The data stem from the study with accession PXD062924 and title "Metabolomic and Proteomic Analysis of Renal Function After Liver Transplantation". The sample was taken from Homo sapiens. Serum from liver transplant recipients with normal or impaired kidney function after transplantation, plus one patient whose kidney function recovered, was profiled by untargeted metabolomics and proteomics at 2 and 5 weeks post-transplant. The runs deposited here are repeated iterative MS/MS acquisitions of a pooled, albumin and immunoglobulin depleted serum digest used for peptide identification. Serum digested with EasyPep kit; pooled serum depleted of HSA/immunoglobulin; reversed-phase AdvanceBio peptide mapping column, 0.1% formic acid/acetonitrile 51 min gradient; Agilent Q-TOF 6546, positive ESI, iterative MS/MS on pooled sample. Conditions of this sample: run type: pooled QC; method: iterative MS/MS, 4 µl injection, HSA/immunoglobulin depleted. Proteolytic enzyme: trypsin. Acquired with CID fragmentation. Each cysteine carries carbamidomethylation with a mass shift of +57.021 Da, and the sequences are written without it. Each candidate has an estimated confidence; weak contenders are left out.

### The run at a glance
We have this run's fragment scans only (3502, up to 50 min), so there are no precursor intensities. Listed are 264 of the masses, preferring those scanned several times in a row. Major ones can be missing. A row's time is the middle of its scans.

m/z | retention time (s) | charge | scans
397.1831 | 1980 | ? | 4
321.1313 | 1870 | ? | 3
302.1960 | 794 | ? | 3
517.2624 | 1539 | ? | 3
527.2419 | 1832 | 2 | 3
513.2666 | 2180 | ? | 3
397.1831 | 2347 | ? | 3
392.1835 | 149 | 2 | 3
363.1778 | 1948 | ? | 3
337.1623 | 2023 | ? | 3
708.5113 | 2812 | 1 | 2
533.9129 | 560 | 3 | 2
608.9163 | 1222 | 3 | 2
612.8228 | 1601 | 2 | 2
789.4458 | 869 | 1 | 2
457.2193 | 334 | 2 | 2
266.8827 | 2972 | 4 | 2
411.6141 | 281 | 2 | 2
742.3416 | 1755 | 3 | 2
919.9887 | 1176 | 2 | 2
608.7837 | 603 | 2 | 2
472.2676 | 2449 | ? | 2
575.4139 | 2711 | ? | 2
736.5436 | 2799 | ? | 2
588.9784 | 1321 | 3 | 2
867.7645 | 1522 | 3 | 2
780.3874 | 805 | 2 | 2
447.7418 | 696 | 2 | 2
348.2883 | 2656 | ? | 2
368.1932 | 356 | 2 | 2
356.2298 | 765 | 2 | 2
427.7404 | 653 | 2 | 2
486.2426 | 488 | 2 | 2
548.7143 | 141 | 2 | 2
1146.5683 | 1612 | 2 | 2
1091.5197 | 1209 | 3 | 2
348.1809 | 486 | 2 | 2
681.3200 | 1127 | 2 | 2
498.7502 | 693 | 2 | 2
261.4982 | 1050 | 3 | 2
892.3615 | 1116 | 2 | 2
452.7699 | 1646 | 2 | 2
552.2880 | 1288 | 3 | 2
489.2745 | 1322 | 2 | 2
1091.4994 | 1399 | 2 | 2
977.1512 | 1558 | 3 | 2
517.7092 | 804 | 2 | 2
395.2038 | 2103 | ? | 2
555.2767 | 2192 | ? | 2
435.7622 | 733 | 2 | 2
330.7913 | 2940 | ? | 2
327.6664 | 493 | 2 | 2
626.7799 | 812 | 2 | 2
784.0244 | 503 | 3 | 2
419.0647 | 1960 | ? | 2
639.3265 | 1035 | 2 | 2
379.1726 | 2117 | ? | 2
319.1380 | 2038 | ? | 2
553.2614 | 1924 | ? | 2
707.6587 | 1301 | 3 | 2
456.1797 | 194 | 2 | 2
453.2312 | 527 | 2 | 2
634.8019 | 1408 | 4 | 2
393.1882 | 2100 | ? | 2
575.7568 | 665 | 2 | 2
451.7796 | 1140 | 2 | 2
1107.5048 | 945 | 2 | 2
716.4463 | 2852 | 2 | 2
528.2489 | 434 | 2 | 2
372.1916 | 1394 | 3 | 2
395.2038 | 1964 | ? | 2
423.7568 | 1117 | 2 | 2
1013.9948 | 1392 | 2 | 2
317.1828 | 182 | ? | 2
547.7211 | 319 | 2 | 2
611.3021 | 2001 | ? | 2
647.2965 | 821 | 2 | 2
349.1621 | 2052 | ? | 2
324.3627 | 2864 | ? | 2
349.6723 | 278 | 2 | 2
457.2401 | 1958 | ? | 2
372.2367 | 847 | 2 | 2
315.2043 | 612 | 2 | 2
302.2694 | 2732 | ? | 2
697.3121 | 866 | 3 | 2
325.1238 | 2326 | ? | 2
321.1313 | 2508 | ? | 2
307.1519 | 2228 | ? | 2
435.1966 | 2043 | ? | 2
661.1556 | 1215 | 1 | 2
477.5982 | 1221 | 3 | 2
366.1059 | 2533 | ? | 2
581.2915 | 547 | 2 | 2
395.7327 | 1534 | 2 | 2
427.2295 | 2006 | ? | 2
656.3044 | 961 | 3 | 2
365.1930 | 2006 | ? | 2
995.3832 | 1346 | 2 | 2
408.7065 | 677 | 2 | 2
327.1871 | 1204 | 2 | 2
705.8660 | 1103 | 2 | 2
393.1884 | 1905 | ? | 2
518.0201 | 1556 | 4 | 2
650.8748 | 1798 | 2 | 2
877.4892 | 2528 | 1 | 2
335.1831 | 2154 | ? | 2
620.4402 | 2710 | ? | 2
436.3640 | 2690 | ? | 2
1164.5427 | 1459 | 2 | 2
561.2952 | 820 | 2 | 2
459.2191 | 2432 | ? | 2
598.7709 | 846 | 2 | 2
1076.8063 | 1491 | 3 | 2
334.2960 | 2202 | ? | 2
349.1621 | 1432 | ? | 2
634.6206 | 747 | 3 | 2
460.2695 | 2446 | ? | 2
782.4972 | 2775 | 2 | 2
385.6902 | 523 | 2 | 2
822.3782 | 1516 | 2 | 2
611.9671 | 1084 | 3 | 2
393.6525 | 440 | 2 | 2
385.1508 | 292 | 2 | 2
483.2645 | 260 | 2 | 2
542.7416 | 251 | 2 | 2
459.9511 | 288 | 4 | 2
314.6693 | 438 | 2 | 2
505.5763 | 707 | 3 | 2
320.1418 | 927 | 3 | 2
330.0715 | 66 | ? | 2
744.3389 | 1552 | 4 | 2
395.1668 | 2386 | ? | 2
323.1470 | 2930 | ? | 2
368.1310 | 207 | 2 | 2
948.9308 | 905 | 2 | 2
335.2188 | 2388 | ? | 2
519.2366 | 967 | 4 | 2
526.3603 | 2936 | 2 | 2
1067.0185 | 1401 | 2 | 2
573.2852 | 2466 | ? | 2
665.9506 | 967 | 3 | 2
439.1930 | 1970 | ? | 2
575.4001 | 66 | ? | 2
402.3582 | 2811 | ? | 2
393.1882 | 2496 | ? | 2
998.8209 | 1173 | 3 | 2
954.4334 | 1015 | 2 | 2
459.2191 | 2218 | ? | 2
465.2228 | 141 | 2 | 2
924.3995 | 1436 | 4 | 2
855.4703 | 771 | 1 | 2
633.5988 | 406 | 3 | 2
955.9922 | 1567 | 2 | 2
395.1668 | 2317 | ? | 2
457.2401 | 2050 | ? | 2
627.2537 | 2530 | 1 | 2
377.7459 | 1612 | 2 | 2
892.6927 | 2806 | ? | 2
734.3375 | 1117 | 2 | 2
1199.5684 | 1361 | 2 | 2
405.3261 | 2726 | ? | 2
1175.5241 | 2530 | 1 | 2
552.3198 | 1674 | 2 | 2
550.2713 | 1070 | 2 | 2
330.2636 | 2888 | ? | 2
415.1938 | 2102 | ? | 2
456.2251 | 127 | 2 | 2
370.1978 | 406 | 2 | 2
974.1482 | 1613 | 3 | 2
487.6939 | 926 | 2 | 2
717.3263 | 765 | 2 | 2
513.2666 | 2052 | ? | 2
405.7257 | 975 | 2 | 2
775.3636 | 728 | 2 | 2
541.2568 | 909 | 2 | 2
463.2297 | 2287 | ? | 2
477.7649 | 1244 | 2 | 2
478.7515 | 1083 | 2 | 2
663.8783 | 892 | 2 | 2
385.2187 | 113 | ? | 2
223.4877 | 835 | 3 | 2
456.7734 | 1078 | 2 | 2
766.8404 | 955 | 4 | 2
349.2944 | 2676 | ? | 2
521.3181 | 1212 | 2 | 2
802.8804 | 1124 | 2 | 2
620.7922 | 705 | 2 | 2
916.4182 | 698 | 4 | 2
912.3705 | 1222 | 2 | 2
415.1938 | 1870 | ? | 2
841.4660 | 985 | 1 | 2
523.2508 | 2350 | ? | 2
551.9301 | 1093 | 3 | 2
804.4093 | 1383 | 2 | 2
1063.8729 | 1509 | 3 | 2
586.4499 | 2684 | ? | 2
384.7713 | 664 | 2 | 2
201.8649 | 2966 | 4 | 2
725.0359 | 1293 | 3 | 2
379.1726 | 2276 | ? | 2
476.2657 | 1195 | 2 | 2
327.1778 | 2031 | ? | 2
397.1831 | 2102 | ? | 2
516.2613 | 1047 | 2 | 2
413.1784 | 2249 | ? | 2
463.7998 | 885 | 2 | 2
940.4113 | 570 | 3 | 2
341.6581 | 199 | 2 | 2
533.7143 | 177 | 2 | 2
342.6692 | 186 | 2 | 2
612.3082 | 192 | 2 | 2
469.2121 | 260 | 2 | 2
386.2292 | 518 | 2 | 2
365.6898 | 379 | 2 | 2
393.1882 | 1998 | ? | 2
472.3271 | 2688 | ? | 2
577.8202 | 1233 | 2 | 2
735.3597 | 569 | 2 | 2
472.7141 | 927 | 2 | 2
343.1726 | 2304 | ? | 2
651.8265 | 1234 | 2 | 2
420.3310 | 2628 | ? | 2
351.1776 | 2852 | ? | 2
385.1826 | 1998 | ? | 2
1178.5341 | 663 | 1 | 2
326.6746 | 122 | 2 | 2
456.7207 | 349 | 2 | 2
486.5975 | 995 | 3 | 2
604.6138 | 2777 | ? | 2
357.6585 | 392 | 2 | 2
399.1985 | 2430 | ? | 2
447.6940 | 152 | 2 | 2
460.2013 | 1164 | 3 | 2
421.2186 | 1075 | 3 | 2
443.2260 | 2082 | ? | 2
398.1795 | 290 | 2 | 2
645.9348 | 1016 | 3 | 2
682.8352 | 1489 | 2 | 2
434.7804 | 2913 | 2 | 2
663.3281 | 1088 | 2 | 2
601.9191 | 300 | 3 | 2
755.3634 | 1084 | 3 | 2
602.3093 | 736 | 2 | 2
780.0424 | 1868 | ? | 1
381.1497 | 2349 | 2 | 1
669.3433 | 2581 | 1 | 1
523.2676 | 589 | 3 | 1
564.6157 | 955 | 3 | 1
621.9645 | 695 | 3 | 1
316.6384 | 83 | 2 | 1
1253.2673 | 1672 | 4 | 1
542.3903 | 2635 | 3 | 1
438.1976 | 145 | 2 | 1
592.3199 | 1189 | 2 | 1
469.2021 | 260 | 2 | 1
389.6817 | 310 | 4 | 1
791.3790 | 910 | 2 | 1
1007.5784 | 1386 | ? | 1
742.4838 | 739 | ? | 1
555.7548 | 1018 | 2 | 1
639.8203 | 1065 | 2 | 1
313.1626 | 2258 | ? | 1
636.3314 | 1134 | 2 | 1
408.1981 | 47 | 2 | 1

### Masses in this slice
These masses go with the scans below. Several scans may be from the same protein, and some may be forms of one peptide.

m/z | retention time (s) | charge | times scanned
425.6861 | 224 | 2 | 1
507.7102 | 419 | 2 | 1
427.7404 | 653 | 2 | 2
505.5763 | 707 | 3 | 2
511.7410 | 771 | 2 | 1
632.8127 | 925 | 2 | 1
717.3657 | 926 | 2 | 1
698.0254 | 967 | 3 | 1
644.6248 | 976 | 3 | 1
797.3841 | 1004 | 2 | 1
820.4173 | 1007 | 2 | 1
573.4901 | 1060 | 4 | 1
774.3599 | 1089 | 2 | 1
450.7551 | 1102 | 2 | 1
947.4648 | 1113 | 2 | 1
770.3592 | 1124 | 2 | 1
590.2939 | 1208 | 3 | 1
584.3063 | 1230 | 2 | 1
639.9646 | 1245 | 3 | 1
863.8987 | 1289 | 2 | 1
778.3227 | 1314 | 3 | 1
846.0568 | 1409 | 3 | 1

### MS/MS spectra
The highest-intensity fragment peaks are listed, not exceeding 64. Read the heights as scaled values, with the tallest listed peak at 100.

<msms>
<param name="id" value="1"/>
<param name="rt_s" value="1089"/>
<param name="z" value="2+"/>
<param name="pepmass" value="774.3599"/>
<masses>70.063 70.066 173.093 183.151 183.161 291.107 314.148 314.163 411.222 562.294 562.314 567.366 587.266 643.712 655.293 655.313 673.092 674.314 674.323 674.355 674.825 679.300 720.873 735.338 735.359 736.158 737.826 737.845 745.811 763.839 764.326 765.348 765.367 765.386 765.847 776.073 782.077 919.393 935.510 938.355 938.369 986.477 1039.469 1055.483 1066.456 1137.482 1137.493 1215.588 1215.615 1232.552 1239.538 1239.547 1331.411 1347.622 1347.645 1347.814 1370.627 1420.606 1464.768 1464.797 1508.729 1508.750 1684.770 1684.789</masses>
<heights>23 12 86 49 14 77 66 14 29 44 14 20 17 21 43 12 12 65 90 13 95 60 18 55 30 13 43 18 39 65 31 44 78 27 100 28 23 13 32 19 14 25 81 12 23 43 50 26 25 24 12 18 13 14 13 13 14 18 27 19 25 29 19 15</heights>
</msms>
Candidate sequences:
  AEPLAFTFSHDYK with a sodium ion in place of a proton (+21.982 Da); the site is not settled - speculative, 35%
Peaks accounted for:
p-NH3++ 765.85
y11++ iso1 674.83
y11++ 674.32
a2 173.09
y9 1137.49
p-H2O++ 765.35
b4 411.22
y10-H2O 1232.55
y8 1066.46
y7 919.39
y11 1347.65
imm. P 70.07

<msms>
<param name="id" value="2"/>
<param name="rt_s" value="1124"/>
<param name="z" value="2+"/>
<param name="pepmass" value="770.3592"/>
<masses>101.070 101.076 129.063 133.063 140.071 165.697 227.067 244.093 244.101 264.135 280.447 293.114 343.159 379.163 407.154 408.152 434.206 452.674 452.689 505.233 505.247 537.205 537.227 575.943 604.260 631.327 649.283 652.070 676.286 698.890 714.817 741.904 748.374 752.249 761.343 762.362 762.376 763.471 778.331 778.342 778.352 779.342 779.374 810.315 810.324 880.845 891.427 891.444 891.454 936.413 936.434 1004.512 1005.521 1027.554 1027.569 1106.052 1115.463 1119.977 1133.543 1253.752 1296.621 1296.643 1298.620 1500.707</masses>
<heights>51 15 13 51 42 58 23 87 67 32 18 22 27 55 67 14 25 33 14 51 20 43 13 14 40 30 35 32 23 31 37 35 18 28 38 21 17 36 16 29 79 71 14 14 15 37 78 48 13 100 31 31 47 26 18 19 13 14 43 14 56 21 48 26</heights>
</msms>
Candidate sequences:
  DQYELLCLDNTR - firm, 99%
Peaks accounted for:
b2 244.09
y6 778.35
y7 891.43
b3 407.15
y10 1296.62
a3 379.16
y4 505.23
imm. Q 101.07
y9 1133.54
p-H2O++ 761.34
b5 649.28
y8 1004.51
LDN internal 343.16
b2-NH3 227.07
b6 762.36

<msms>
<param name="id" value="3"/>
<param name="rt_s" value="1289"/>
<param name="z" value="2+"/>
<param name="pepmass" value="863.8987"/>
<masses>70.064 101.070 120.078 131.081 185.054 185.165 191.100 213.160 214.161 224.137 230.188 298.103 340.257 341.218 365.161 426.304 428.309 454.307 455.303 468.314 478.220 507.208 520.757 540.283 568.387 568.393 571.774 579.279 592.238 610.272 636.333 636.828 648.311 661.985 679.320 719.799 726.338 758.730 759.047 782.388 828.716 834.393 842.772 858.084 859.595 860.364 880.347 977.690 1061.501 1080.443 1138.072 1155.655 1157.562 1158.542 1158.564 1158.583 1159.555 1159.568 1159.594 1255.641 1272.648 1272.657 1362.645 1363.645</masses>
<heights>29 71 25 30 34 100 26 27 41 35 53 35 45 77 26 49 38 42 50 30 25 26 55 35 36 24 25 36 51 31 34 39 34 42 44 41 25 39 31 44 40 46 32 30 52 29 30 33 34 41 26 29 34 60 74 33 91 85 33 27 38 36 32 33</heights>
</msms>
Candidate sequences:
  AGAFCLSEDAGLGISSTA - tentative, 45%
Peaks accounted for:
a2 101.07
b14 iso1 1363.65
b14 1362.65
y4 365.16
b5 507.21
y2 191.10
imm. F 120.08

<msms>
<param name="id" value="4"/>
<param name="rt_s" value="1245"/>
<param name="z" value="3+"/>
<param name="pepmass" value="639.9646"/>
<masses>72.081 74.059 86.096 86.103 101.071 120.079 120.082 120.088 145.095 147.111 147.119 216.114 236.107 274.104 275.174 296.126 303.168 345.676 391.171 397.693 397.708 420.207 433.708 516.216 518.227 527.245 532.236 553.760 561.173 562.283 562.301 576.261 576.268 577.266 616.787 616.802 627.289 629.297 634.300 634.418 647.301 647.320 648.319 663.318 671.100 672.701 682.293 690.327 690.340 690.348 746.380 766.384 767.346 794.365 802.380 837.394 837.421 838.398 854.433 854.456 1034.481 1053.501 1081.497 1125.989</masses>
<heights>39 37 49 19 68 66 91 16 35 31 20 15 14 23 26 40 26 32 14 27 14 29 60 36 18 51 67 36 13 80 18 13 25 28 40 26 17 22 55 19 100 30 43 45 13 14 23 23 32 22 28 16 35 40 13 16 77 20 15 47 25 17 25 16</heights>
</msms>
Candidate sequences:
  (+26)-LYGSEAFATDFQDSAAAK - good, 85%
Peaks accounted for:
b6 647.30
imm. F 120.08
y6 562.28
y8 837.42
imm. Q 101.07
p-NH3+++ 634.30
y10++ 527.25
imm. L/I 86.10
b7 794.37
y1++ 74.06
y11-H2O++ 553.76
y3++ 145.10
y7++ 345.68
y7 690.34
y1 147.11
b2 303.17
a2 275.17
b5 576.27
b10 1081.50
GSE internal 274.10
b6-H2O 629.30
y12-H2O++ 627.29
y10 1053.50

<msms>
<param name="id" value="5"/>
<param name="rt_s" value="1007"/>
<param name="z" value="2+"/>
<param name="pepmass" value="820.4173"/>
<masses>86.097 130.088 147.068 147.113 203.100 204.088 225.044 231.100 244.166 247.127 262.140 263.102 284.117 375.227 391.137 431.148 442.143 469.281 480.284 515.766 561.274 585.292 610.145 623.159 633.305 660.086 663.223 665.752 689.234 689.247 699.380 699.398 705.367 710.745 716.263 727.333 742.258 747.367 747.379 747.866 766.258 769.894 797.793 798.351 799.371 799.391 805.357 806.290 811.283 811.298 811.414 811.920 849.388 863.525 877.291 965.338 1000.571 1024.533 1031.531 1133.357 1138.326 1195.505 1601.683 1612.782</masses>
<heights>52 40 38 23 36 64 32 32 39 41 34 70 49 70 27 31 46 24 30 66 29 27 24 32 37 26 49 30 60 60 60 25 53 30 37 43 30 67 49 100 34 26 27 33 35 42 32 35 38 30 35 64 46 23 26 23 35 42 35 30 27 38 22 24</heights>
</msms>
Candidate sequences: none found

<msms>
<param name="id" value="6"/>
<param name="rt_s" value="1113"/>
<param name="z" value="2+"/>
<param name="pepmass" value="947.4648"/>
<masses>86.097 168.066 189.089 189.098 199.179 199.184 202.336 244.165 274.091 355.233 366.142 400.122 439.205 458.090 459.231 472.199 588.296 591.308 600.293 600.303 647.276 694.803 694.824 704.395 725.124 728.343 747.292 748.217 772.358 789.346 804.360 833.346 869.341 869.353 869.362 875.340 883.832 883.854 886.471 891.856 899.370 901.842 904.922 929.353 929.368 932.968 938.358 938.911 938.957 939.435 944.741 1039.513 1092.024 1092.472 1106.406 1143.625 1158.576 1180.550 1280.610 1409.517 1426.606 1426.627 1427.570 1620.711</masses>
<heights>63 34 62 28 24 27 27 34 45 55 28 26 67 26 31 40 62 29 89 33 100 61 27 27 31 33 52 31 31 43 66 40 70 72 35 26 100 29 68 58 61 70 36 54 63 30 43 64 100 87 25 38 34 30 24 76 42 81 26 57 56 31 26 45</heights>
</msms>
Candidate sequences:
  LLLQMDSSATAYGSTVSK, carrying a sodium ion in place of a proton (+21.982 Da) at an undetermined site - tentative, 40%
Peaks accounted for:
p-NH3++ 938.96
imm. L/I 86.10
y14 1426.61
y12 1158.58
a2 199.18

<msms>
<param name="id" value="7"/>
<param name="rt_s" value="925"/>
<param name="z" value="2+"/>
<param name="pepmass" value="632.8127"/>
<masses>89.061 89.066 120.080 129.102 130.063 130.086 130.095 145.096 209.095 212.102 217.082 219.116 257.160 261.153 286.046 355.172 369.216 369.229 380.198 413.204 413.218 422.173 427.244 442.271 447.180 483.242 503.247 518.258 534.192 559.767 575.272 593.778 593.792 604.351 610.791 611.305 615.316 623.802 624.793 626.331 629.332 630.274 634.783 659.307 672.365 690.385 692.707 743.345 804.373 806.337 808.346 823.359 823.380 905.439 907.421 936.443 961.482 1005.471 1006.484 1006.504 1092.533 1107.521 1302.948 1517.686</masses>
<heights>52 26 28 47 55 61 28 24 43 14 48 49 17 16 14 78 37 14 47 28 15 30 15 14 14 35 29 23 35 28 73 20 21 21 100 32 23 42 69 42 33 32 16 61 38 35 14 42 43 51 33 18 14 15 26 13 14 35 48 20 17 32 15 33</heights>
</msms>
Candidate sequences:
  ATGVLYDYVNK and a sodium ion in place of a proton (+21.982 Da), position not fixed by the fragments - tentative, 40%
Peaks accounted for:
y1-NH3 130.09
y6-NH3 806.34
y1-H2O 129.10
p-H2O++ 623.80
a2 145.10
y8++ 518.26
y6 823.36
y9 1092.53
y2 261.15
b3-H2O 212.10
y7 936.44

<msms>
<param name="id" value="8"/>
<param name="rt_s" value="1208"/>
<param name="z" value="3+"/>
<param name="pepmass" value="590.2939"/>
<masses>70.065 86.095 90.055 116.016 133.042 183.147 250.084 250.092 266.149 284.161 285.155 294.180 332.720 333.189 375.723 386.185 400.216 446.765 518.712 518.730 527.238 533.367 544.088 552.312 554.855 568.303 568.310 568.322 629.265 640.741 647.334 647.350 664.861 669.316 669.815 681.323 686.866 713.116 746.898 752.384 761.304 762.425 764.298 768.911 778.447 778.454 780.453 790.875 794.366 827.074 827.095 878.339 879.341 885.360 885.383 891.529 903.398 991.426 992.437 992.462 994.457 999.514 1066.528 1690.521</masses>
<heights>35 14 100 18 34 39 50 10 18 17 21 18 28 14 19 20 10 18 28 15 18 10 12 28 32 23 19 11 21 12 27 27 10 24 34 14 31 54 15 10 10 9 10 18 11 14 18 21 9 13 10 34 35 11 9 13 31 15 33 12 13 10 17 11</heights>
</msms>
Candidate sequences:
  SPVGVQPILNEHTFCA - firm, 99%
Peaks accounted for:
y1 90.06
y2 250.08
imm. P 70.07
y7 iso1 879.34
y7 878.34
imm. C(cam) 133.04
b13++ 686.87
b7-H2O 647.35
GVQ internal 285.16
HTF internal 386.19
b6 568.31
b3-H2O 266.15
b3 284.16
y8 991.43
imm. L/I 86.10
b9 891.53
b8 778.45
y6 764.30

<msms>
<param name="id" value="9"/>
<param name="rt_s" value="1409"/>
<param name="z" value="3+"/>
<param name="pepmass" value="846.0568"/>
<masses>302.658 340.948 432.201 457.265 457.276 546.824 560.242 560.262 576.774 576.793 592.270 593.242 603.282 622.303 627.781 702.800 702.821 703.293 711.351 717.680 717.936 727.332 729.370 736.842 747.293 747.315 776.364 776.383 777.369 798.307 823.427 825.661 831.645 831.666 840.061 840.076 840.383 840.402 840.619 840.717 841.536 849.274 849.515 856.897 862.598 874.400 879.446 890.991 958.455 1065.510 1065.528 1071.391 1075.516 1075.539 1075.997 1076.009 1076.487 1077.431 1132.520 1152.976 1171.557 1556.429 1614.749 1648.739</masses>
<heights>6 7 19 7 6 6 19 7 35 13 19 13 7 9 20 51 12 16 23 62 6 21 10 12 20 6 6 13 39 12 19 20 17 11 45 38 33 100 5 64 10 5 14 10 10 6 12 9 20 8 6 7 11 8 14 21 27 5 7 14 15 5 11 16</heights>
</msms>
Candidate sequences: no reliable match

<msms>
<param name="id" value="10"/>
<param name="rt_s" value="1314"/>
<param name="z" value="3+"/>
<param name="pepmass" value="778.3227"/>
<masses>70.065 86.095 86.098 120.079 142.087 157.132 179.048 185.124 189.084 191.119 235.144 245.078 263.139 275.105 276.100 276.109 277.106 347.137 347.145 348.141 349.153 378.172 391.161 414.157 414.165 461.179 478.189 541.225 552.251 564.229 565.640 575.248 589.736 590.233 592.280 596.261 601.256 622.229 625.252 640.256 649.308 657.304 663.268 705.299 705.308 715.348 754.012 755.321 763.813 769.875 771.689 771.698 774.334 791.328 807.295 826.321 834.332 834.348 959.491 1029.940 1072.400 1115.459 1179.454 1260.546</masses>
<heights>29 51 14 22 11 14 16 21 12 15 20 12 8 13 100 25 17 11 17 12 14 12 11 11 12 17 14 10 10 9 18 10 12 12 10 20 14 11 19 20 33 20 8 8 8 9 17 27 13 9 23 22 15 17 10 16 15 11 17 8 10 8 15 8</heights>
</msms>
Candidate sequences:
  VYDYYETDEFAIAEYNAPC - good, 90%
Peaks accounted for:
y2 276.10
imm. L/I 86.10
imm. P 70.07
imm. F 120.08
a2 235.14
y4 461.18
y1 179.05
AEYN internal 478.19
y3 347.14
b4 541.23
y7-NH3 807.30
b2 263.14

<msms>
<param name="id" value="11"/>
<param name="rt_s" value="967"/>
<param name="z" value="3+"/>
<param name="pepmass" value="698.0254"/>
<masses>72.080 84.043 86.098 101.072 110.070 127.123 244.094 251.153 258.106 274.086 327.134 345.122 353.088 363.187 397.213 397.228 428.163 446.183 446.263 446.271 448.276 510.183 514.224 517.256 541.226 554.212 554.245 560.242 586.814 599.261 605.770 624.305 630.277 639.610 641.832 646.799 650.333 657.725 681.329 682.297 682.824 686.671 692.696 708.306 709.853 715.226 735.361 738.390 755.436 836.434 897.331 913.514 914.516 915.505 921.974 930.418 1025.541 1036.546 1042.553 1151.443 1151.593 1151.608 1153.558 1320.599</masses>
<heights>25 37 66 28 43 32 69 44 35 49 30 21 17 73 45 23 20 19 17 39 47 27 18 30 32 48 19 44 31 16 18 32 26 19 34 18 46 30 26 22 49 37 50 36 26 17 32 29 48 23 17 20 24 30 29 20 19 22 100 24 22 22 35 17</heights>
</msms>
Candidate sequences:
  LHTEAQIQEEGTVVE(-h2o)LTGR - speculative, 25%
  LHTEAQIQEEGT(-h2o)VVELTGR - speculative, 10%
Positional isomers that this scan does not fully resolve.
Peaks accounted for (top candidate):
y10 1042.55
imm. L/I 86.10
y7 755.44
y12++ 650.33
b7++ 397.21
b2 251.15
imm. H 110.07
y4 446.27
imm. E-H2O 84.04
b9-NH3++ 517.26
b17-H2O++ 921.97
imm. Q 101.07
b13-H2O++ 709.85
imm. V 72.08
y9 913.51
y10-NH3 1025.54
b12-NH3 1320.60

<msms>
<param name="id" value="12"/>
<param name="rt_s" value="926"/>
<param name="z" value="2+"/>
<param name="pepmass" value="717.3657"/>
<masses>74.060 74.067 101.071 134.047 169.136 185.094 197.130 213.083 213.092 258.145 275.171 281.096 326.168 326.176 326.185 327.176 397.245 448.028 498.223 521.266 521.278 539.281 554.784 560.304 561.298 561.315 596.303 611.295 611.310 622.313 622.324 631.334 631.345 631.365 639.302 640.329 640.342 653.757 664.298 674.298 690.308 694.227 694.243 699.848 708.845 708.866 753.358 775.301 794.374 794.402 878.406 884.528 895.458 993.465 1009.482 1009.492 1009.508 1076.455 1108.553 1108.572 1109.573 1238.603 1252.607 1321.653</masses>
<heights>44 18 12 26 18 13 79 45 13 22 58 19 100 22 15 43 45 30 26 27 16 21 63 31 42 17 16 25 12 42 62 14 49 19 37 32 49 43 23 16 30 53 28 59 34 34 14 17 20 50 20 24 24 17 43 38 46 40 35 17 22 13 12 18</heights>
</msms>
Candidate sequences:
  (+26)-LGEVNTYAGDLQK - good, 85%
Peaks accounted for:
b3 326.17
b2 197.13
y10++ 554.78
b6-H2O 622.32
y2 275.17
y7 794.40
y6 631.35
imm. T 74.06
y9 1009.49
y12-NH3++ 639.30
p-NH3++ 708.85
b6 640.33
y5 560.30
b5-H2O 521.27
y8 895.46
y10 iso1 1109.57
y2-NH3 258.15
b5 539.28
a2 169.14
y10 1108.57
imm. Q 101.07

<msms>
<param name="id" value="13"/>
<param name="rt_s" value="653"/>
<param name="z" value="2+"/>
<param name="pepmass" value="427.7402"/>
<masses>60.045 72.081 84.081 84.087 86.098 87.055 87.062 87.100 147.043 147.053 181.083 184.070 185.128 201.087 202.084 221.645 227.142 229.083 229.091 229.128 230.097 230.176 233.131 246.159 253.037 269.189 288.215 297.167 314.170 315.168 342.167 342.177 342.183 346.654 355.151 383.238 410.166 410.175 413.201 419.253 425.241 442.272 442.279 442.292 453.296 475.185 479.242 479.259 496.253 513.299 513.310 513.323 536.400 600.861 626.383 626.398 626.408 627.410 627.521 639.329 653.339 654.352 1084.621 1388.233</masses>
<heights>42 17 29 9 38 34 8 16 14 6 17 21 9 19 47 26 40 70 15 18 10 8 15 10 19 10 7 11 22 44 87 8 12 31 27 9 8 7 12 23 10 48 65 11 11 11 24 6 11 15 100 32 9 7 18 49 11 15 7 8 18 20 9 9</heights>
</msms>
Candidate sequences:
  (+26)-SDIAPVAR - good, 85%
Peaks accounted for:
y5 513.31
b3 342.17
b2 229.08
y4 442.28
y6 626.40
imm. S 60.05
imm. L/I 86.10
y4++ 221.65
a3 314.17
a2 201.09
y2-NH3 229.13
imm. V 72.08
b4 413.20
y2 246.16

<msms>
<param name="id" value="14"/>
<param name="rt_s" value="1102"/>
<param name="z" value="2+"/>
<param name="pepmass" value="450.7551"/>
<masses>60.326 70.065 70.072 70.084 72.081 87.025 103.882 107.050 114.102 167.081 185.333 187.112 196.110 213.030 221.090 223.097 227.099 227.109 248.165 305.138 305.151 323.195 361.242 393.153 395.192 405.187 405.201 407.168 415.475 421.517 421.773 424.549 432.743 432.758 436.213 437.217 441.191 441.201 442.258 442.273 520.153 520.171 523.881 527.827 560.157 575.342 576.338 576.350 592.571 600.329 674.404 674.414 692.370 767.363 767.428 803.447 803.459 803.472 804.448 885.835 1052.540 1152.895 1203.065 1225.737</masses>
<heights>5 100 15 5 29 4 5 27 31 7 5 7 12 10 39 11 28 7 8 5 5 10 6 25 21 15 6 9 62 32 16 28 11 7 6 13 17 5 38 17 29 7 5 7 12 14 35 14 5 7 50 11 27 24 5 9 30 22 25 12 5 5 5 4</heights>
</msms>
Candidate sequences:
  PEVDVLTK - fair, 80%
Peaks accounted for:
imm. P 70.07
y6 674.40
imm. V 72.08
b2 227.10
y5 575.34
y7 803.45
y2 248.17
y3 361.24
b4 441.20

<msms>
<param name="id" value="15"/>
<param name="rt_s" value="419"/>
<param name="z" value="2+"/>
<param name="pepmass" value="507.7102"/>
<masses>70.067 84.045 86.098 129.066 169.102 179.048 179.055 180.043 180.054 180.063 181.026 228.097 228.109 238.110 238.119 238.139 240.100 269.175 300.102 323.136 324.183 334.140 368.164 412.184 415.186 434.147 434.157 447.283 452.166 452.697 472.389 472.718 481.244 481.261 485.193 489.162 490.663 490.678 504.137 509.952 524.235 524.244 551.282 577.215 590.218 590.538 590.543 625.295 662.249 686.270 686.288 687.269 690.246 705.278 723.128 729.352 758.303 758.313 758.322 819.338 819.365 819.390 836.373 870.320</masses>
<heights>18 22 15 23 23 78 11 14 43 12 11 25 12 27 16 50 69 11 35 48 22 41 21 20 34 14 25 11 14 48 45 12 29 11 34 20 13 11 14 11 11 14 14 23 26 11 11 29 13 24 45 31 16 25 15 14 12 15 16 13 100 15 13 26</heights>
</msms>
Candidate sequences: no confident match

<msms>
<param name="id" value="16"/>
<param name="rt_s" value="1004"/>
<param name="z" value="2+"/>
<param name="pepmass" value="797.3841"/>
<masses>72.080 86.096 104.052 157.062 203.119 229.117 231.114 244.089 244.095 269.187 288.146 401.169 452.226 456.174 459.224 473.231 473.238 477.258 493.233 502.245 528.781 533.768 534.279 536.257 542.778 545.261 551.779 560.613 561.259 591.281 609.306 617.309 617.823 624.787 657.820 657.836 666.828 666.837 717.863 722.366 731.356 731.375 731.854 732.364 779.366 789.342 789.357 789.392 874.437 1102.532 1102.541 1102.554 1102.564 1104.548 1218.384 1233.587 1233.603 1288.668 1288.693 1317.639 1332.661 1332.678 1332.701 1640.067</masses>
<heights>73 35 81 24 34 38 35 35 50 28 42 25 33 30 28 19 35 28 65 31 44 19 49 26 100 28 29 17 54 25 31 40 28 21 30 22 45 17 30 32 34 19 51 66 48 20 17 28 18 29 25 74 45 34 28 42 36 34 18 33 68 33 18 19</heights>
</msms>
Candidate sequences:
  MRPSTDTITVMVEN - firm, 99%
Peaks accounted for:
b10-H2O++ 542.78
imm. M 104.05
b10 1102.55
imm. V 72.08
b12 1332.66
b9-H2O++ 493.23
y13++ 731.85
y2-H2O 244.10
b2 288.15
b11++ 617.31
VE internal 229.12
b11 1233.60
imm. L/I 86.10
VM internal 231.11
VM-CO internal 203.12
b13++ 731.36
b9++ 502.25
b10++ 551.78
VMVE internal 459.22
y5 591.28
b12-H2O++ 657.84
b12++ 666.84
b7 789.36

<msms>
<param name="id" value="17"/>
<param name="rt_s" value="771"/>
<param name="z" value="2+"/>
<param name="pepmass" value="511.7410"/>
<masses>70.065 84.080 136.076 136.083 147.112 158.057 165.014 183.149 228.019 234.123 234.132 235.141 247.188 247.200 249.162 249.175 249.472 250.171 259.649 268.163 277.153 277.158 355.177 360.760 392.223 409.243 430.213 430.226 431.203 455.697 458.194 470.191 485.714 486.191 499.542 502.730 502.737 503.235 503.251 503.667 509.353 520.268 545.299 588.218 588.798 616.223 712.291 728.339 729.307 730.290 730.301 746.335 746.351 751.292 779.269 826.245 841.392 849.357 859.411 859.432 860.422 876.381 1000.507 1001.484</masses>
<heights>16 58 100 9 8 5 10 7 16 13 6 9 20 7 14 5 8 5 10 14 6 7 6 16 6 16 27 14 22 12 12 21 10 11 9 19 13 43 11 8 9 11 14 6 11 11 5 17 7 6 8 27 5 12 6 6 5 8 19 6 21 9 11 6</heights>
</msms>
Candidate sequences:
  YLGEEYVK, carrying a sodium ion in place of a proton (+21.982 Da) at an undetermined site - good, 85%
Peaks accounted for:
imm. Y 136.08
imm. K-NH3 84.08
p-NH3++ 503.24
y7++ 430.21
y6 746.34
y7 iso1 860.42
y7 859.41
y3 409.24
a2 249.16
p-H2O++ 502.74
y4-H2O 520.27
b7 876.38
y1 147.11
y6-NH3 729.31
y3-NH3 392.22
b2 277.15
y7-H2O 841.39

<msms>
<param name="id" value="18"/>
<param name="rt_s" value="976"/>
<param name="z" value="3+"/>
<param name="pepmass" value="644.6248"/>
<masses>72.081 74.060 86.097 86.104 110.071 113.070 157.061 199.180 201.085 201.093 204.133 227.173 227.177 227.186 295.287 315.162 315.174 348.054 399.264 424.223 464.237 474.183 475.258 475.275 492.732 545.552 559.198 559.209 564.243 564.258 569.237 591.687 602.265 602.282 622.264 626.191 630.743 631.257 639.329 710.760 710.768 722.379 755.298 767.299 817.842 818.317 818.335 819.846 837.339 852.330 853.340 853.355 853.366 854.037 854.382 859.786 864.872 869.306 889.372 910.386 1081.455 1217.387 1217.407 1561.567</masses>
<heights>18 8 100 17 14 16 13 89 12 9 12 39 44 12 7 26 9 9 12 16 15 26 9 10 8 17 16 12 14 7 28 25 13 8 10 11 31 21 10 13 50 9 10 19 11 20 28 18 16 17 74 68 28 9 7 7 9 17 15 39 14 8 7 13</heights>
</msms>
Candidate sequences:
  LLATLCSAEVCQCAEGK and a sodium ion in place of a proton (+21.982 Da), position not fixed by the fragments - good, 90%
Peaks accounted for:
imm. L/I 86.10
a2 199.18
y15++ 853.36
y12++ 710.77
b2 227.18
y11++ 630.74
y15+++ 569.24
y3-H2O 315.16
y13++ 767.30
imm. V 72.08
y7 852.33
y5 564.24
b4 399.26
AE internal 201.09
y2 204.13
y14++ 817.84
y1++ 74.06

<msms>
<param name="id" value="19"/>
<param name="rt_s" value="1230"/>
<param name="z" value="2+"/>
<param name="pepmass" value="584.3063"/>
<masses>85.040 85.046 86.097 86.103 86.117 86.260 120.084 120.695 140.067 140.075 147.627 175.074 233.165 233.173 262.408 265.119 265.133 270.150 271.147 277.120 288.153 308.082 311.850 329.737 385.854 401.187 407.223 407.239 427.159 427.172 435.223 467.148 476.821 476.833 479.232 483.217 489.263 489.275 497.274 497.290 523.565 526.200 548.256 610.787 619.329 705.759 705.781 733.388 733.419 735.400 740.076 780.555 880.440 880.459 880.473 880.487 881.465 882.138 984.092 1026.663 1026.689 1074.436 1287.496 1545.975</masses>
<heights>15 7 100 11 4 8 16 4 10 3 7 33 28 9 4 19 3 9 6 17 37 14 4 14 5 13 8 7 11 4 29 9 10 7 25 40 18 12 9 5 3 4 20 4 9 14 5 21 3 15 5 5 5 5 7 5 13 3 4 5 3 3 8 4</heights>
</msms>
Candidate sequences:
  SSLFMLNEVK - speculative, 35%
Peaks accounted for:
imm. L/I 86.10
b3 288.15
b2 175.07
b4 435.22
SLFM internal 479.23
y6 733.39
b5-H2O 548.26
y4 489.26
y8++ 497.27
y7 880.46

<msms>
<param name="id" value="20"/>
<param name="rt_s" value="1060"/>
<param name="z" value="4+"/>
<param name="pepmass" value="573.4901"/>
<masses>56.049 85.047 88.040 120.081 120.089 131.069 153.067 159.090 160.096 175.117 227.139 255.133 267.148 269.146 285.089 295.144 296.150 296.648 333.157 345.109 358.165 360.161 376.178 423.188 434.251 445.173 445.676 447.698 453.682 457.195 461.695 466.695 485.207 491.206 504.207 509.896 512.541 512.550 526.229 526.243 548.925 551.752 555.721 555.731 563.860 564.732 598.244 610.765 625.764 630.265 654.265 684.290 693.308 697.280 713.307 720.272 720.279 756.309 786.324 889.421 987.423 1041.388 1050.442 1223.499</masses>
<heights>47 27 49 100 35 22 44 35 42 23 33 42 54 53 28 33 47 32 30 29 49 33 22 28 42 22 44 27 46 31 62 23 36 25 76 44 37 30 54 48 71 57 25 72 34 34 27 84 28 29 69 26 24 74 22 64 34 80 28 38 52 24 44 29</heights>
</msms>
Candidate sequences:
  FFTSHNGMQFSTWDNDNDK - good, 90%
Peaks accounted for:
imm. F 120.08
y8++ 504.21
b8++ 461.70
a2 267.15
imm. D 88.04
y7++ 453.68
b9 1050.44
imm. W 159.09
y6 720.28
b2 295.14
y10-H2O 1223.50
b12-H2O++ 684.29
y4 491.21
b12++ 693.31
y7-NH3++ 445.17
y3 376.18

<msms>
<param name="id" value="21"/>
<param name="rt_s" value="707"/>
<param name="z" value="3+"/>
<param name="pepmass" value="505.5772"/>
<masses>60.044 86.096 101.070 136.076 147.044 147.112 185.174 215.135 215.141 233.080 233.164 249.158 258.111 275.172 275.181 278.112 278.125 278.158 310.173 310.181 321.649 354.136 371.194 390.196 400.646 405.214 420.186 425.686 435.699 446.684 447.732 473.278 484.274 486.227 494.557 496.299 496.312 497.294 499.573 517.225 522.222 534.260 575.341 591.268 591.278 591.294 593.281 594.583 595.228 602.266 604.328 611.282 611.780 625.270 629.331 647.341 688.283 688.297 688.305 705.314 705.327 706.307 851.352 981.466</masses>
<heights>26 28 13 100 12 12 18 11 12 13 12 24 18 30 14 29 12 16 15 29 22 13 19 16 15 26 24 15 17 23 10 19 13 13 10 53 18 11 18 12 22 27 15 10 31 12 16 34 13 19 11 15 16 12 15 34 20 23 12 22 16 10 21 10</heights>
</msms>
Candidate sequences:
  YLQEIYNSNN(deam)QK - fair, 80%
  YLQEIYNSN(deam)NQK - speculative, 15%
Positional isomers that this scan does not fully resolve.
Peaks accounted for (top candidate):
imm. Y 136.08
b5 647.34
y5 591.28
y2 275.17
imm. L/I 86.10
b4 534.26
imm. S 60.04
b3 405.21
a2 249.16
y6 705.31
y7-NH3 851.35
y6-NH3 688.28
LQE internal 371.19
p-H2O+++ 499.57
y10-NH3++ iso1 611.78
y3 390.20
b5-H2O 629.33
y7-H2O++ 425.69
y10-NH3++ 611.28
LQEI internal 484.27
imm. Q 101.07
b4-NH3 517.23
y1 147.11
y8 981.47

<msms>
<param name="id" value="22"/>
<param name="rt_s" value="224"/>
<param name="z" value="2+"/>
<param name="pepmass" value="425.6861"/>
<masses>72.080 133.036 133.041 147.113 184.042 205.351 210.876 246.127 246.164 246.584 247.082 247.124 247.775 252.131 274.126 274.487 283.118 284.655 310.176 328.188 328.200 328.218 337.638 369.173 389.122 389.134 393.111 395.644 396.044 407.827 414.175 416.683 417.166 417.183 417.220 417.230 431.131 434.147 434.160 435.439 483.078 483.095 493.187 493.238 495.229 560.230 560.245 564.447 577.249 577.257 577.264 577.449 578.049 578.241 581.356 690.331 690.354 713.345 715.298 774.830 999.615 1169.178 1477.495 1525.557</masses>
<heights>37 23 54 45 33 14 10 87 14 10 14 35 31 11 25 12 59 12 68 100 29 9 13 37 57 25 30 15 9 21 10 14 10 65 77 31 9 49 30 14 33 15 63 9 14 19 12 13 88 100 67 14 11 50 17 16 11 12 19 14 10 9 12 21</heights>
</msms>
Candidate sequences:
  CICANGR - fair, 75%
Peaks accounted for:
y5 577.25
a2 246.13
y4 417.22
a1 133.04
b3 434.15
b2 274.13
y5-NH3 560.23
y6 690.33
p-H2O++ 416.68
p-NH3++ 417.17

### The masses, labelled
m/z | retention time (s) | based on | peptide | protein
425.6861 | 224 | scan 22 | CICANGR (uncertain) | A2M, if the peptide is right
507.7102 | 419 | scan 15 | unknown | -
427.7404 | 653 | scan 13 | (+26)-SDIAPVAR | A2M
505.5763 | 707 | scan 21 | YLQEIYNSNN(deam)QK (site uncertain) | FGG
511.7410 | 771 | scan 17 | YLGEEYVK and a sodium ion in place of a proton (+21.982 Da), position not fixed by the fragments | TF
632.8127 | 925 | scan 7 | ATGVLYDYVNK plus a sodium ion in place of a proton (+21.982 Da), site not determined (only a guess) | APOB, if the peptide is right
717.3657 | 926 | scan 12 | (+26)-LGEVNTYAGDLQK | APOA4
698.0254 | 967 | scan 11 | LHTEAQIQEEGTVVE(-h2o)LTGR (only a guess) | A2M, if the peptide is right
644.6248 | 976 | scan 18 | LLATLCSAEVCQCAEGK with a sodium ion in place of a proton (+21.982 Da); the site is not settled | C4B (or a close relative)
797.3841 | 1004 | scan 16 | MRPSTDTITVMVEN | C4B (or a close relative)
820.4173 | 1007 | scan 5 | unknown | -
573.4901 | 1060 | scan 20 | FFTSHNGMQFSTWDNDNDK | FGG
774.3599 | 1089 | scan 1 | AEPLAFTFSHDYK plus a sodium ion in place of a proton (+21.982 Da), site not determined (only a guess) | APOB, if the peptide is right
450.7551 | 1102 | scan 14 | PEVDVLTK (uncertain) | APOB, if the peptide is right
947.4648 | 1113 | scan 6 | LLLQMDSSATAYGSTVSK and a sodium ion in place of a proton (+21.982 Da), position not fixed by the fragments (only a guess) | APOB, if the peptide is right
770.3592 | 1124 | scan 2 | DQYELLCLDNTR | TF
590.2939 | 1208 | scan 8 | SPVGVQPILNEHTFCA | HP
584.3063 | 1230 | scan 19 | SSLFMLNEVK (only a guess) | KNG1, if the peptide is right
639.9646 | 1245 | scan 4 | (+26)-LYGSEAFATDFQDSAAAK | SERPINA3
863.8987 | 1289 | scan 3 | AGAFCLSEDAGLGISSTA (only a guess) | A2M (or a close relative), if the peptide is right
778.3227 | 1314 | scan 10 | VYDYYETDEFAIAEYNAPC | A2M
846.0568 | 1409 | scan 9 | unknown | -

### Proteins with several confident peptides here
- Scans 2 and 17: 2 peptides of Serotransferrin (TF, P02787). These scans cover residues 240-251 and 669-676 of its 698 residues.
- Scans 10 and 13: 2 peptides of Alpha-2-macroglobulin (A2M, P01023). These scans cover residues 532-539 and 1449-1467 of its 1474 residues. Scans 3, 11 and 22 may belong here too.
- Scans 16 and 18: 2 peptides of Complement C4-B (C4B, P0C0L5). These scans cover residues 167-180 and 1578-1594 of its 1744 residues. Each could also come from a close relative.
- Scans 20 and 21: 2 peptides of Fibrinogen gamma chain (FGG, P02679). These scans cover residues 135-146 and 329-347 of its 453 residues.